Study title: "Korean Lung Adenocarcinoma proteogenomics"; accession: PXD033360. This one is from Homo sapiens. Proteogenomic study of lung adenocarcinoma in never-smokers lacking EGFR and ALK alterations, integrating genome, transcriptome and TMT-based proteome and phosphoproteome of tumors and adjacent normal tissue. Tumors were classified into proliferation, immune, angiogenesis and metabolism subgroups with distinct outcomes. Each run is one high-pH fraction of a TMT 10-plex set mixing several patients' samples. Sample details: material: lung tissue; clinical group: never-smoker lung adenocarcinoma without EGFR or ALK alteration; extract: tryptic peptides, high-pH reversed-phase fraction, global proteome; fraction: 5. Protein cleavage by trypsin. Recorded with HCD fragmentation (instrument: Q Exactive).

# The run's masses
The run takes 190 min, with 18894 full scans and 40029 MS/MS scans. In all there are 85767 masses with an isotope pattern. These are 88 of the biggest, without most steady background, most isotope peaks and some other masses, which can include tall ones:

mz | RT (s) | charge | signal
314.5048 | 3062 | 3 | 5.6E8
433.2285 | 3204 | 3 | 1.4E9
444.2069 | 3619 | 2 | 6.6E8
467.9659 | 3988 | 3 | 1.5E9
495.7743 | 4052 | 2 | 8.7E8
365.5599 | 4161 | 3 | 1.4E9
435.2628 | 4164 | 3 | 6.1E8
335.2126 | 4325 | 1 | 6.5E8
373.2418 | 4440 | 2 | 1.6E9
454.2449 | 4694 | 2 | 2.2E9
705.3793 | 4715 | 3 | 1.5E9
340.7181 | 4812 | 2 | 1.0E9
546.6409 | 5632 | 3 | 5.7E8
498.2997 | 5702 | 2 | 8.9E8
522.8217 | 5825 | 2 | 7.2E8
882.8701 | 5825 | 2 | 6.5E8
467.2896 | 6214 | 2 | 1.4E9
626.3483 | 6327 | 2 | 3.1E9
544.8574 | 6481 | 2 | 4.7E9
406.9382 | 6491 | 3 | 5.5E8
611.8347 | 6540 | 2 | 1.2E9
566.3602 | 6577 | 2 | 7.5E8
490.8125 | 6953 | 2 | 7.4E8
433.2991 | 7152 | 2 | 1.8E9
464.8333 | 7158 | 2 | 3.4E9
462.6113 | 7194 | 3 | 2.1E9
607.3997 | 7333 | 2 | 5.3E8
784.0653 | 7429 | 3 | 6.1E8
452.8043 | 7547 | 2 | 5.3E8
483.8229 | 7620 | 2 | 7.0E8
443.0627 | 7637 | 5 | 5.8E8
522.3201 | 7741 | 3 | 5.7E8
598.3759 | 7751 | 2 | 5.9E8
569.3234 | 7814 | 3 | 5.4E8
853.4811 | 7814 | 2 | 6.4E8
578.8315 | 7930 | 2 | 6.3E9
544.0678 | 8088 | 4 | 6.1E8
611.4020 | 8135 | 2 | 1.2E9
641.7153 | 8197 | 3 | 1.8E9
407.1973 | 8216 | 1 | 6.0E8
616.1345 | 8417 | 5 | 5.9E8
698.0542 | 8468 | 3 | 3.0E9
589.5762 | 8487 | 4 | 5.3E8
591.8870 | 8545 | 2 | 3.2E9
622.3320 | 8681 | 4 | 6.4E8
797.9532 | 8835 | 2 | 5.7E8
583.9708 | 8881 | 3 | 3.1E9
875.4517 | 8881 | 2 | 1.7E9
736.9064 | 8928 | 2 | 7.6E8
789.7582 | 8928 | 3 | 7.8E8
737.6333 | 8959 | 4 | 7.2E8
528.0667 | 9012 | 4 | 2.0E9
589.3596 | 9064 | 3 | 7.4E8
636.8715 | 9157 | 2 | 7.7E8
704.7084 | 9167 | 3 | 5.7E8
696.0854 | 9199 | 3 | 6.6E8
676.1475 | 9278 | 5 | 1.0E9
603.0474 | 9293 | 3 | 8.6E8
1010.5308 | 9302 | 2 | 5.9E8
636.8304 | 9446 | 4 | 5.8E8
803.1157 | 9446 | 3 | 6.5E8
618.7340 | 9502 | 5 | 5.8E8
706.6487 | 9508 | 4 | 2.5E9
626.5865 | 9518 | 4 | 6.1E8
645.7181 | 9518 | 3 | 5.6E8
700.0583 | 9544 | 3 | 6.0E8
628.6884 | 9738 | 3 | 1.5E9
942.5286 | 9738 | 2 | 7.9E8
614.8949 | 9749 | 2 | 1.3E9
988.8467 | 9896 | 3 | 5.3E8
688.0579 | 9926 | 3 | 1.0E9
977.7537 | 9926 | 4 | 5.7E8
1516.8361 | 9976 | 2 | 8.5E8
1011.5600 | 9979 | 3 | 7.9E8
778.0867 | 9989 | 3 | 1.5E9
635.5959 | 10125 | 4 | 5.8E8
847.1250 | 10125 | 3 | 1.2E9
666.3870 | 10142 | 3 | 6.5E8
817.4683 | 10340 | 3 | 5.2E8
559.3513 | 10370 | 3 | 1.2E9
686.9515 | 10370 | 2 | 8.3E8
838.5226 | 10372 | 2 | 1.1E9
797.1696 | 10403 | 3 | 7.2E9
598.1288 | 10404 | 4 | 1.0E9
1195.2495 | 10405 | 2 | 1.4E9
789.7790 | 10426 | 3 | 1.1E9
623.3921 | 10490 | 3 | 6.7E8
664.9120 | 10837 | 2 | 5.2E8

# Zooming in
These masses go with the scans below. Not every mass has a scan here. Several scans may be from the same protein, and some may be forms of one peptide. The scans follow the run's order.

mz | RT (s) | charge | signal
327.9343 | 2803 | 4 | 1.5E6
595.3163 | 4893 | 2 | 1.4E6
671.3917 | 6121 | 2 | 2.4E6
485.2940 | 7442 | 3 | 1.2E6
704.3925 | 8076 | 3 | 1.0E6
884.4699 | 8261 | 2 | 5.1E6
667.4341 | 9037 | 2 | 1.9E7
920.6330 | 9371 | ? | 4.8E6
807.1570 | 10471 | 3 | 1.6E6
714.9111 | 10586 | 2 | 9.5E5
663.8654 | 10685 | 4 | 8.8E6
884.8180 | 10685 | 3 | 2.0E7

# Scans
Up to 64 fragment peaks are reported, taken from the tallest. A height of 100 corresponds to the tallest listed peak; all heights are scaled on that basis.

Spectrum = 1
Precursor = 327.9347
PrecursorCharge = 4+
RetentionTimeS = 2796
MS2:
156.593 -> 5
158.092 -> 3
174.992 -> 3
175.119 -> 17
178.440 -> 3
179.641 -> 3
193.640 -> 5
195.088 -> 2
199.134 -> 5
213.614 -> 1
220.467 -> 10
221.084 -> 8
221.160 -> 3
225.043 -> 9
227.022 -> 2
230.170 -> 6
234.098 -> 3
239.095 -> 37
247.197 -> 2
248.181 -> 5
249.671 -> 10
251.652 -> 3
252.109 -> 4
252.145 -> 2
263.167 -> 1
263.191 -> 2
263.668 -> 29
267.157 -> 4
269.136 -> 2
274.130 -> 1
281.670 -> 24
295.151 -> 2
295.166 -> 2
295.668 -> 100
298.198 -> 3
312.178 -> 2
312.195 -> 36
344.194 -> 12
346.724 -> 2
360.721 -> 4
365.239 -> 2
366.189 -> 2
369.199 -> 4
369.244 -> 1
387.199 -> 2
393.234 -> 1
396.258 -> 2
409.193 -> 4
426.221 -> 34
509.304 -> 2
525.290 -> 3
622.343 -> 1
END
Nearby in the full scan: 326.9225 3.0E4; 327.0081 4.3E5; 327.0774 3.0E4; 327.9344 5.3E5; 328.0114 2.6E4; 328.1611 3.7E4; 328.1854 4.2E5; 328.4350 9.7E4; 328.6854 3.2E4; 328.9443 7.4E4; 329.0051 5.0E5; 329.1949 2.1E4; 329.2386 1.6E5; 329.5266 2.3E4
Peak assignments: 295.668 b3^2; 426.221 y4; 175.119 y1; 344.194 b4^2; 230.170 whole tag; 193.640 b1^2; 156.593 y2^2; 409.193 y4-17; 252.109 int GGH; 267.157 b2^2; 369.199 y3; 525.290 y5; 158.092 y1-17; 195.088 int GH; 295.151 y2-17; 312.178 y2; 213.614 y4^2; 622.343 y6
Top candidate: [+229.1629]-RM[+15.9949]GPPVGGHR [99%]
Protein: Heterogeneous nuclear ribonucleoprotein L (HNRNPL, P14866)

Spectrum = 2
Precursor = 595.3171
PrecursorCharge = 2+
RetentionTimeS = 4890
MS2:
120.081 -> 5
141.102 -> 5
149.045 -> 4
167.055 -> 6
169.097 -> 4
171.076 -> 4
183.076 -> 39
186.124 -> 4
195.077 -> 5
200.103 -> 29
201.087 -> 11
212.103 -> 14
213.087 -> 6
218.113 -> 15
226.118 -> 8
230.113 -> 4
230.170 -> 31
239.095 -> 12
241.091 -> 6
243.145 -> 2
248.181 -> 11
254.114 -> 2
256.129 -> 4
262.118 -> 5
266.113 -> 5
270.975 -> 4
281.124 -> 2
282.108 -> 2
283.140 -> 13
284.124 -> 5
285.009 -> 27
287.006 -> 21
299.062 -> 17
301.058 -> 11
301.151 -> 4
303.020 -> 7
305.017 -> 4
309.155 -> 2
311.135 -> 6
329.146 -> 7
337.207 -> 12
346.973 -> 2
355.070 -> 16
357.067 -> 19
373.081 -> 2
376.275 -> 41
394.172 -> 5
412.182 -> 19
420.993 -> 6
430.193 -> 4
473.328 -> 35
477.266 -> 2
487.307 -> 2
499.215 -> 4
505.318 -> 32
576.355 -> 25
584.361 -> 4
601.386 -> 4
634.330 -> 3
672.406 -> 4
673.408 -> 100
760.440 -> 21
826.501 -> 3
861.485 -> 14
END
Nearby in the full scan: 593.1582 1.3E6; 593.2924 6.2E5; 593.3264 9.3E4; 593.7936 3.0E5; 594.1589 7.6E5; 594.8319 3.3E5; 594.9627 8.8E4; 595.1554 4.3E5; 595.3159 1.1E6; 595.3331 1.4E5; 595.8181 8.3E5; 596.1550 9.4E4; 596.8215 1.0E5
Peak assignments: 673.408 y4; 376.275 y1; 183.076 b2-18; 505.318 y2; 230.170 whole tag; 200.103 int AQ; 576.355 y3; 760.440 y5; 412.182 b4-18; 861.485 y6; 212.103 int QT-18; 337.207 y4^2; 201.087 b2; 329.146 b3; 311.135 b3-18; 141.102 int PA-28; 499.215 b5-18; 169.097 int PA; 230.113 int QT; 301.151 a3; 430.193 b4; 256.129 int SPA; 487.307 y2-18
Top candidate: [+42.0106]-SAQTSPAEK[+229.1629] [99%]
Protein: Zinc finger FYVE domain-containing protein 1 (ZFYVE1, Q9HBF4)

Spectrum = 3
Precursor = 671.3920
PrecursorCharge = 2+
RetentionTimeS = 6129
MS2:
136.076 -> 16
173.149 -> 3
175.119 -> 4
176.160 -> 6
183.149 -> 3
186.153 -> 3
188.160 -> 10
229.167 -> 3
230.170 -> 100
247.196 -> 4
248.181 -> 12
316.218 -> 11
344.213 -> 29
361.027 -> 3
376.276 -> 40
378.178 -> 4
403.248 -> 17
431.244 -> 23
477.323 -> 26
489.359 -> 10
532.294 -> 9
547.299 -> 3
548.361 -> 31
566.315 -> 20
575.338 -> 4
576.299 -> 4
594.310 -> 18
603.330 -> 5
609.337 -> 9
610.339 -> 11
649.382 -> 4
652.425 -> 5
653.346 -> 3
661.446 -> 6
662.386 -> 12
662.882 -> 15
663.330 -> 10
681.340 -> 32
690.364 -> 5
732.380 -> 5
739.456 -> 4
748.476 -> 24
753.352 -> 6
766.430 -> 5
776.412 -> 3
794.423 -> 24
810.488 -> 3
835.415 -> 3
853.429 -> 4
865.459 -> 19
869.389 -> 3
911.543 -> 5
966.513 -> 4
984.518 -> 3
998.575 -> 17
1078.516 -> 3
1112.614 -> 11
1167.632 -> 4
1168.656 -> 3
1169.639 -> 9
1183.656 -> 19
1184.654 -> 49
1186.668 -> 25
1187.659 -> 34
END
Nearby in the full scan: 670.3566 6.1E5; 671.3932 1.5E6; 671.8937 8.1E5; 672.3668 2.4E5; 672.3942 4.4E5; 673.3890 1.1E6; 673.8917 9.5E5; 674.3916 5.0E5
Peak assignments: 230.170 whole tag; 376.276 y1; 681.340 b4; 548.361 y3; 344.213 b1; 477.323 y2; 748.476 y5; 794.423 b5; 431.244 b2; 566.315 a3; 865.459 b6; 594.310 b3; 403.248 a2; 998.575 y7; 136.076 imm(Y); 662.882 precursor-17^2; 662.386 precursor-18^2; 316.218 a1; 663.330 b4-18; 661.446 y4; 911.543 y6; 766.430 a5; 966.513 b7; 576.299 b3-18; 776.412 b5-18; 653.346 a4
Top candidate: [+229.1629]-NSYSIATK[+229.1629] [99%]
Protein: Adhesion G protein-coupled receptor F5 (ADGRF5, Q8IZF2)

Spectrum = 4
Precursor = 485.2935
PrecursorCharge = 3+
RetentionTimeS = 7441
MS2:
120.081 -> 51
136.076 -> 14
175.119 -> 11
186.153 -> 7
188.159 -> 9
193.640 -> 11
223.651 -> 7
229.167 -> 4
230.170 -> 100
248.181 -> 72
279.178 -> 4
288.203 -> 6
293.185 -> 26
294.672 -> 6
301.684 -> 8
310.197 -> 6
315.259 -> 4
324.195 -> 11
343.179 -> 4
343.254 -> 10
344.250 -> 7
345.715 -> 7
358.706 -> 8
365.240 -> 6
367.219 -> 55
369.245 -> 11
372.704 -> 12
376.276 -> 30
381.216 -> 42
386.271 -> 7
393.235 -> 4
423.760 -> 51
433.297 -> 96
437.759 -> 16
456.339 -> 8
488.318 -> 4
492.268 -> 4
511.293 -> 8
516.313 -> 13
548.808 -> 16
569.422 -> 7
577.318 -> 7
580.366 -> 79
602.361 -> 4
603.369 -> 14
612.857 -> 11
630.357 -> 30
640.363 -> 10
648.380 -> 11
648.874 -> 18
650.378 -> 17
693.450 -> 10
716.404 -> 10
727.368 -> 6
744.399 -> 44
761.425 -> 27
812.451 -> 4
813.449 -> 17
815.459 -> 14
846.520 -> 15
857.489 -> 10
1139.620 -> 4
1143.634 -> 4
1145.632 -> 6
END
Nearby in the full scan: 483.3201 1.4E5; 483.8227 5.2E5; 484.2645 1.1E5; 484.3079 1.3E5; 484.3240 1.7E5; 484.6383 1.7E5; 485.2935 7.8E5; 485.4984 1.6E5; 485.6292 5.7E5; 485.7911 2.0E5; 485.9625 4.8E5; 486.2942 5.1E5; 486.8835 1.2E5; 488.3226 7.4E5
Peak assignments: 230.170 whole tag; 433.297 y2; 580.366 y3; 120.081 imm(F); 744.399 b4-17; 381.216 b4^2; 376.276 y1; 630.357 b3-17; 761.425 b4; 437.759 b5^2; 516.313 b2-17; 372.704 b4-17^2; 324.195 b3^2; 193.640 b1^2; 857.489 b5-17; 693.450 y4; 511.293 b6^2; 386.271 b1
Top candidate: [+229.1629]-RFNNLFGK[+229.1629] [99%]
Protein: Adhesion G protein-coupled receptor F5 (ADGRF5, Q8IZF2)

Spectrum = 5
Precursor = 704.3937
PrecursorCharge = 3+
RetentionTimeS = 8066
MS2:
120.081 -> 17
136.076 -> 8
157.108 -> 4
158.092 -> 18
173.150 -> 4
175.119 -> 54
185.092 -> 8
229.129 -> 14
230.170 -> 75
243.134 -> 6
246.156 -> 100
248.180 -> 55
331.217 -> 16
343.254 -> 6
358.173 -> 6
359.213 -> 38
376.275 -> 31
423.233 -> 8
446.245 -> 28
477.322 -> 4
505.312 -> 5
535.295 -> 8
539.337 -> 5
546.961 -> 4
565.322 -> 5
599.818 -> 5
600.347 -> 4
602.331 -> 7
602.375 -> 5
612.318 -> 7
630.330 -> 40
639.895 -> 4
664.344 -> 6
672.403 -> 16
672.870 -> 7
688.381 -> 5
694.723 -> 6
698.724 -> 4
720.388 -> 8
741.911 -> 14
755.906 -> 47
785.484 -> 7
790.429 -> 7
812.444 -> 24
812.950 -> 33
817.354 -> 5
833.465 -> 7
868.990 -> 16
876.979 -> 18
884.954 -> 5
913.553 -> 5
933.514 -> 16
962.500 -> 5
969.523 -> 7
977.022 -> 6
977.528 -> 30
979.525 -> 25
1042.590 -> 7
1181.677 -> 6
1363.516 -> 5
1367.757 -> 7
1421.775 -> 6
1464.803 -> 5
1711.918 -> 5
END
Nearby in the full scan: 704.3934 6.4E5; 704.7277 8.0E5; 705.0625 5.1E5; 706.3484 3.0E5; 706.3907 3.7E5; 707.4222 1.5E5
Peak assignments: 246.156 y2; 230.170 whole tag; 175.119 y1; 755.906 b12^2; 630.330 b4; 359.213 b1; 812.950 b13^2+i; 446.245 b2; 812.444 b13^2; 158.092 y1-17; 876.979 y16^2; 868.990 b14^2; 672.403 y6; 933.514 b15^2; 331.217 a1; 229.129 y2-17; 185.092 int SP; 720.388 b11^2; 535.295 b8^2; 612.318 b4-18; 785.484 y7; 602.331 a4; 1042.590 y9; 833.465 y15^2; 1367.757 y12-17; 243.134 int LE; 358.173 y3-17; 913.553 y8; 1464.803 y13-17; 599.818 b9^2; 698.724 precursor-17^3; 157.108 y1-18
Top candidate: [+229.1629]-ESPSPSVREQLALLEAR [99%]
Protein: Coiled-coil and C2 domain-containing protein 1B (CC2D1B, Q5T0F9)

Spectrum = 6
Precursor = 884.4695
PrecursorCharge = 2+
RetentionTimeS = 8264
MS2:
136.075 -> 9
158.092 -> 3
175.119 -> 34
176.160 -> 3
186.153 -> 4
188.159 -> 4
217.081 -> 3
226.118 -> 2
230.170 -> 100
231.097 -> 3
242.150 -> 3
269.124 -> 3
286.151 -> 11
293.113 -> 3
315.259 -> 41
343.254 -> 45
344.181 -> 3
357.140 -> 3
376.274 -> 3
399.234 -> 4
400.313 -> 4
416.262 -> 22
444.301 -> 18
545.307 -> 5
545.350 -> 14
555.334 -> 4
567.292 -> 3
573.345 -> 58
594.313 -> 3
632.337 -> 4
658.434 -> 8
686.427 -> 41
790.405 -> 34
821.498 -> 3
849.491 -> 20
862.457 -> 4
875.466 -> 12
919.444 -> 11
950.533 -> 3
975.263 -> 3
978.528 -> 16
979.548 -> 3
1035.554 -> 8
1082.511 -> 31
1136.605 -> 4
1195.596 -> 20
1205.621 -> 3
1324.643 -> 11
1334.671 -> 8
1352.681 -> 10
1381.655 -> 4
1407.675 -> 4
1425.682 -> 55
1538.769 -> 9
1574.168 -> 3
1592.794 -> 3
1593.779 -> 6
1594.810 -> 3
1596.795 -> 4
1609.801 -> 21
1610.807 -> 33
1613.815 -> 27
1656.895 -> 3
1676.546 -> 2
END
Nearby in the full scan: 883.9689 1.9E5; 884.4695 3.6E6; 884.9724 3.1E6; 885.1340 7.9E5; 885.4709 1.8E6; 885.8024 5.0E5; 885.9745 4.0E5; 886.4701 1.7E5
Peak assignments: 230.170 whole tag; 573.345 b3; 1425.682 y12; 343.254 b1; 315.259 a1; 686.427 b4; 790.405 y7; 175.119 y1; 1082.511 y9; 416.262 y3; 1195.596 y10; 849.491 b5; 444.301 b2; 978.528 b6; 545.350 a3; 875.466 precursor-18^2; 286.151 y2-17; 1324.643 y11; 919.444 y8; 1352.681 b10; 136.075 imm(Y); 658.434 a4; 1035.554 b7; 1334.671 b10-18; 545.307 y4; 399.234 y3-17; 555.334 b3-18; 632.337 y5; 1136.605 b8; 1407.675 y12-18; 821.498 a5; 242.150 int IQ; 231.097 int TE; 344.181 int TEI; 293.113 int YE; 158.092 y1-17; 1205.621 b9-18; 217.081 int SE; 950.533 a6
Top candidate: [+229.1629]-ITEIYEGTSEIQR [99%]
Protein: Short-chain specific acyl-CoA dehydrogenase, mitochondrial (ACADS, P16219)

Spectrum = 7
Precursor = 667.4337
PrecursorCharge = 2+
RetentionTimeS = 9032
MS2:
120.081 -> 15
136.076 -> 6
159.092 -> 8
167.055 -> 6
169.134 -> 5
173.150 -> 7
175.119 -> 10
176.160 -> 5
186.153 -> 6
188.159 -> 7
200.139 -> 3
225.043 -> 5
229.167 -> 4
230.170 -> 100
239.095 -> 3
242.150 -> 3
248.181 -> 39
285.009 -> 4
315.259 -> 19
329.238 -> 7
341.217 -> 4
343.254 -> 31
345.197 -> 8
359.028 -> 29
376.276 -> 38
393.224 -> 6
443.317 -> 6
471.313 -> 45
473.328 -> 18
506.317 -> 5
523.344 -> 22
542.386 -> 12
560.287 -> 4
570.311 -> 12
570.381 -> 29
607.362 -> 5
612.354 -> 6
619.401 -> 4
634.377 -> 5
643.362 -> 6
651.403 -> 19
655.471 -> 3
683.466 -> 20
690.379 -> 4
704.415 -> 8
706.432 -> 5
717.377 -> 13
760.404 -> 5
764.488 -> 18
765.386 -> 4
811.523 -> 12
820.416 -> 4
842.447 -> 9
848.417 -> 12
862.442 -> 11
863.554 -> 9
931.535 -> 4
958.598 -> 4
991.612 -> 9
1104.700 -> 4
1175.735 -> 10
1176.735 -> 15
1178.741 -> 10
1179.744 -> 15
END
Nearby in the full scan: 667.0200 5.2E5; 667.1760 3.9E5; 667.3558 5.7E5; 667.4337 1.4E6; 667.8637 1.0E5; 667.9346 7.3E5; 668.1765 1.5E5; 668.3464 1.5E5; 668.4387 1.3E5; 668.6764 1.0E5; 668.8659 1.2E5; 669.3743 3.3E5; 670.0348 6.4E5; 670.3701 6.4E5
Peak assignments: 230.170 whole tag; 471.313 b2; 376.276 y1; 343.254 b1; 570.381 b3; 523.344 y2; 683.466 b4; 651.403 y3; 315.259 a1; 764.488 y4; 120.081 imm(F); 811.523 b5; 542.386 a3; 863.554 y5; 991.612 y6; 443.317 a2; 634.377 y3-17; 506.317 y2-17; 958.598 b6; 341.217 int QVI; 242.150 int IQ; 655.471 a4
Top candidate: [+229.1629]-LQVIQFK[+229.1629] [99%]
Protein: Short-chain specific acyl-CoA dehydrogenase, mitochondrial (ACADS, P16219)

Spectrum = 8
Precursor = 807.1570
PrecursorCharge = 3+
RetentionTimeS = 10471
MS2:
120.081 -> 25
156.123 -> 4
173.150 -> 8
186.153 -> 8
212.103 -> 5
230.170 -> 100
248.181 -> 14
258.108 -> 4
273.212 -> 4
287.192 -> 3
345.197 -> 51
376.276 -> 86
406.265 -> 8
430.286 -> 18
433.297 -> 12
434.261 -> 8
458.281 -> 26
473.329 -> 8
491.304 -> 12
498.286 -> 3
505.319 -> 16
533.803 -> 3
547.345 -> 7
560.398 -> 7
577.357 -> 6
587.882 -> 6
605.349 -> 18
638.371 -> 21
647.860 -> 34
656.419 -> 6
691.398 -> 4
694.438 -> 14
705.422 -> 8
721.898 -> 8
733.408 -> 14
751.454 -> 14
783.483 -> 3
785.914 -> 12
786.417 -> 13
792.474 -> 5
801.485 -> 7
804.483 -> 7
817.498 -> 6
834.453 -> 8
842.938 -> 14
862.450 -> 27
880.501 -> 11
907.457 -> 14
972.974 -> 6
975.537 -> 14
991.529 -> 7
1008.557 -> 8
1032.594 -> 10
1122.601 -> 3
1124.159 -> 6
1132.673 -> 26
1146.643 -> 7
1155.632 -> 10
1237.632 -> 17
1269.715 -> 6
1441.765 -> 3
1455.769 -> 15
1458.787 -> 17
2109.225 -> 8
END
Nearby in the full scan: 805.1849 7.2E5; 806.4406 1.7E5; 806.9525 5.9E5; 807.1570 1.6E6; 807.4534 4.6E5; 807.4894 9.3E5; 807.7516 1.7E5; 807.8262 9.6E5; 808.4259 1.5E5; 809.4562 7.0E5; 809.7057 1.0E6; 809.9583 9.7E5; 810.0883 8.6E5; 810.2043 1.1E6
Peak assignments: 230.170 whole tag; 376.276 y1; 120.081 imm(F); 430.286 y2-17; 694.438 y8^2; 1032.594 b8; 434.261 b2; 406.265 a2; 1146.643 b9; 801.485 precursor-17^3; 547.345 b3; 804.483 b6; 560.398 y3; 817.498 y5; 587.882 y6^2; 691.398 b5; 287.192 b1
Top candidate: [+229.1629]-GFLSGLLDNVK[+229.1629]QELAK[+229.1629] [99%]
Protein: Mitochondrial import inner membrane translocase subunit TIM44 (TIMM44, O43615)
Apparently also in the isolation window: [+229.1629]-DIFQEIFDK[+229.1629] (2+, m/z 806.95): 458.281 b2; 491.304 y2; 605.349 b3; 638.371 y3; 733.408 b4; 751.454 y4; 862.450 b5; 880.501 y5; 975.537 b6; 1008.557 y6; 1122.601 b7; 1155.632 y7; 1237.632 b8

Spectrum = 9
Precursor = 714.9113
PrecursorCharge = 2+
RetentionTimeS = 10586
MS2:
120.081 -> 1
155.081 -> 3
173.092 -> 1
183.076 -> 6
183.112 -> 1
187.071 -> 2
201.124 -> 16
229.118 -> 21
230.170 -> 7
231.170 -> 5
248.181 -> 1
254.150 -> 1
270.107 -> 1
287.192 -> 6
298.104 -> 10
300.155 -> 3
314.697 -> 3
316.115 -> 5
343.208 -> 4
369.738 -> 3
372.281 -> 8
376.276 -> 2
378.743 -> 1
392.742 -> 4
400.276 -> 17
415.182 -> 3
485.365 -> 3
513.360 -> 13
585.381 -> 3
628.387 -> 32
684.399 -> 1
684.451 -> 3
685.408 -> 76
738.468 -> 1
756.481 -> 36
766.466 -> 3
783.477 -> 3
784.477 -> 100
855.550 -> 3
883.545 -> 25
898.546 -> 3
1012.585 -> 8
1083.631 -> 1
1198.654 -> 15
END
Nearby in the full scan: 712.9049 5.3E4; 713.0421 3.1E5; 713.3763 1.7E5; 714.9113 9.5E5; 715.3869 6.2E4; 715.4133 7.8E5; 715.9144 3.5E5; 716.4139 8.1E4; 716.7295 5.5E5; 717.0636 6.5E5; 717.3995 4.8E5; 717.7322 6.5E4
Peak assignments: 784.477 b6; 685.408 b5; 756.481 a6; 628.387 b4; 883.545 b7; 229.118 int ID; 400.276 b2; 201.124 int ID-28; 1198.654 b10; 513.360 b3; 298.104 int EAD-18; 1012.585 b8; 372.281 a2; 230.170 whole tag; 287.192 b1; 231.170 y2; 316.115 int EAD; 300.155 int VEA; 855.550 a7; 485.365 a3; 415.182 int VEAD; 766.466 b6-18; 187.071 int AD; 1083.631 b9
Top candidate: [+229.1629]-GLIDGVVEADLV [99%]
Protein: Heterogeneous nuclear ribonucleoprotein L (HNRNPL, P14866)

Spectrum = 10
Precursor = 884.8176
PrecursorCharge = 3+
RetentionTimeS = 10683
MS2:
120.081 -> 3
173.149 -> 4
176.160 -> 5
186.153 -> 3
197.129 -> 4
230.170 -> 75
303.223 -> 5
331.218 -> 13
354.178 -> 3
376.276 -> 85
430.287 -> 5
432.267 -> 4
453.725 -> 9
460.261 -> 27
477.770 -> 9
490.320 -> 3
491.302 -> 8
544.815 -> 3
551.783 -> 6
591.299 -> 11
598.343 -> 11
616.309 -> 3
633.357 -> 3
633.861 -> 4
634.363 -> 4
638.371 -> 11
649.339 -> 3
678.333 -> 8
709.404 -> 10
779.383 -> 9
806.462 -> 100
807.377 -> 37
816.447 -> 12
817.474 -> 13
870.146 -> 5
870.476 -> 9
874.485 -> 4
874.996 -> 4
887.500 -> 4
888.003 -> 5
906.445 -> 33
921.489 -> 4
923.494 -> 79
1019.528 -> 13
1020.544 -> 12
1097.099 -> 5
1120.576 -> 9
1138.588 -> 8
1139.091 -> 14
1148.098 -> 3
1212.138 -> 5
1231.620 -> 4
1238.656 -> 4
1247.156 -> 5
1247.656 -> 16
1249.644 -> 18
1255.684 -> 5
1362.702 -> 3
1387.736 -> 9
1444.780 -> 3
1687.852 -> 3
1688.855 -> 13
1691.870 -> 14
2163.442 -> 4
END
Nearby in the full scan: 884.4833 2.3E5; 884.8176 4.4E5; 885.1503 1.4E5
Peak assignments: 806.462 y5; 376.276 y1; 923.494 b14^2; 230.170 whole tag; 807.377 b5; 906.445 b6; 460.261 b2; 1139.091 b18^2+i; 331.218 b1; 1019.528 b7; 816.447 b12^2; 591.299 b3; 638.371 y3; 709.404 y4; 1120.576 b8; 779.383 a5; 491.302 y2; 678.333 b4; 1138.588 b18^2; 303.223 a1; 432.267 a2; 921.489 y6; 120.081 imm(F); 1362.702 b10
Top candidate: [+229.1629]-TEMSEVLTEILRVDPAFDK[+229.1629] via the M+1 peak [99%]
Protein: Mitochondrial import inner membrane translocase subunit TIM44 (TIMM44, O43615)

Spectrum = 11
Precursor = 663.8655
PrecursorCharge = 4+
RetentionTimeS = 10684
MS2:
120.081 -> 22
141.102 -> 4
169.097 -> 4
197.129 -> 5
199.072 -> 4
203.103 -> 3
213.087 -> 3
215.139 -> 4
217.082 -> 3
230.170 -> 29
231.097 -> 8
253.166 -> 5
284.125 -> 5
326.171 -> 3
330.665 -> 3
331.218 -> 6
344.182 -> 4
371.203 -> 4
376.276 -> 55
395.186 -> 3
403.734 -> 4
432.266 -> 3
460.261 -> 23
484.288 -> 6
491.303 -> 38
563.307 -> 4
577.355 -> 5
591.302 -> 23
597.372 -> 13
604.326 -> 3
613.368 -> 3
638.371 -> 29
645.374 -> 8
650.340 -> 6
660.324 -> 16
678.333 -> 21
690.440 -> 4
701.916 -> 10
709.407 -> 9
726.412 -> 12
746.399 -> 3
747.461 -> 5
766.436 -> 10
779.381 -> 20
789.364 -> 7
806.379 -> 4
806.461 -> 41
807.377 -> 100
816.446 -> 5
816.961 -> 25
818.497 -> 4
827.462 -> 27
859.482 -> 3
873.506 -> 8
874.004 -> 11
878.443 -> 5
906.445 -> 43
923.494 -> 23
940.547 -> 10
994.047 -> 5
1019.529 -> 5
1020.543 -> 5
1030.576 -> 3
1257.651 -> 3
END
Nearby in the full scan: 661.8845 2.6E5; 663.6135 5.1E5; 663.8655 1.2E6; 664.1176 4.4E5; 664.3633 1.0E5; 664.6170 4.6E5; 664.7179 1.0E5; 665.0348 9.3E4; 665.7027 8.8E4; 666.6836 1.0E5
Peak assignments: 807.377 b5; 376.276 y1; 906.445 b6; 806.461 y5; 491.303 y2; 638.371 y3; 230.170 whole tag; 816.961 y12^2; 923.494 b14^2; 591.302 b3; 460.261 b2; 120.081 imm(F); 678.333 b4; 779.381 a5; 660.324 b4-18; 874.004 y13^2+i; 766.436 y11^2; 701.916 y10^2; 709.407 y4; 873.506 y13^2; 231.097 int TE; 645.374 y9^2; 789.364 b5-18; 331.218 b1; 650.340 a4; 484.288 int LRVD; 284.125 int DPA; 1019.529 b7; 197.129 int LT-18; 878.443 a6; 816.446 b12^2; 199.072 int SE-18; 215.139 int LT; 403.734 y5^2; 169.097 int PA; 563.307 a3; 371.203 int RVD; 141.102 int PA-28; 344.182 int LTE; 217.082 int SE; 432.266 a2; 203.103 int TE-28; 326.171 int LTE-18; 213.087 int DP
Top candidate: [+229.1629]-TEMSEVLTEILRVDPAFDK[+229.1629] via the M+1 peak [99%]
Protein: Mitochondrial import inner membrane translocase subunit TIM44 (TIMM44, O43615)

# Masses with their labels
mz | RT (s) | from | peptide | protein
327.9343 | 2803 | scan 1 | [+229.1629]-RM[+15.9949]GPPVGGHR | HNRNPL
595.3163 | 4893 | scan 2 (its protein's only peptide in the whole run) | [+42.0106]-SAQTSPAEK[+229.1629] | ZFYVE1 (rests on one peptide)
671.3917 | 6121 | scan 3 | [+229.1629]-NSYSIATK[+229.1629] | ADGRF5
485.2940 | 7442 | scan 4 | [+229.1629]-RFNNLFGK[+229.1629] | ADGRF5
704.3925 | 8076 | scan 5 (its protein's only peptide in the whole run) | [+229.1629]-ESPSPSVREQLALLEAR | CC2D1B (rests on one peptide)
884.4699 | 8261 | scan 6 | [+229.1629]-ITEIYEGTSEIQR | ACADS
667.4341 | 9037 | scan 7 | [+229.1629]-LQVIQFK[+229.1629] | ACADS
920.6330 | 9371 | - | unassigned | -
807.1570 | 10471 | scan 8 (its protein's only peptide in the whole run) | [+229.1629]-GFLSGLLDNVK[+229.1629]QELAK[+229.1629] | TIMM44 (rests on one peptide)
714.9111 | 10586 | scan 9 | [+229.1629]-GLIDGVVEADLV | HNRNPL
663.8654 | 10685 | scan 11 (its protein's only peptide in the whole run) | [+229.1629]-TEMSEVLTEILRVDPAFDK[+229.1629] via the M+1 peak | TIMM44 (rests on one peptide)
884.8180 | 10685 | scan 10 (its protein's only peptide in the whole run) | [+229.1629]-TEMSEVLTEILRVDPAFDK[+229.1629] via the M+1 peak | TIMM44 (rests on one peptide)

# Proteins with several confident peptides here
- Scans 1 and 9: 2 peptides of Heterogeneous nuclear ribonucleoprotein L (HNRNPL, P14866). These scans cover residues 108-119 and 344-353 of its 589 residues.
- Scans 3 and 4: 2 peptides of Adhesion G protein-coupled receptor F5 (ADGRF5, Q8IZF2). These scans cover residues 551-558 and 1312-1319 of its 1346 residues.
- Scans 6 and 7: 2 peptides of Short-chain specific acyl-CoA dehydrogenase, mitochondrial (ACADS, P16219). These scans cover residues 307-313 and 387-399 of its 412 residues.
- Scans 8, 10 and 11: 2 peptides of Mitochondrial import inner membrane translocase subunit TIM44 (TIMM44, O43615). These scans cover residues 58-73 and 294-312 of its 452 residues.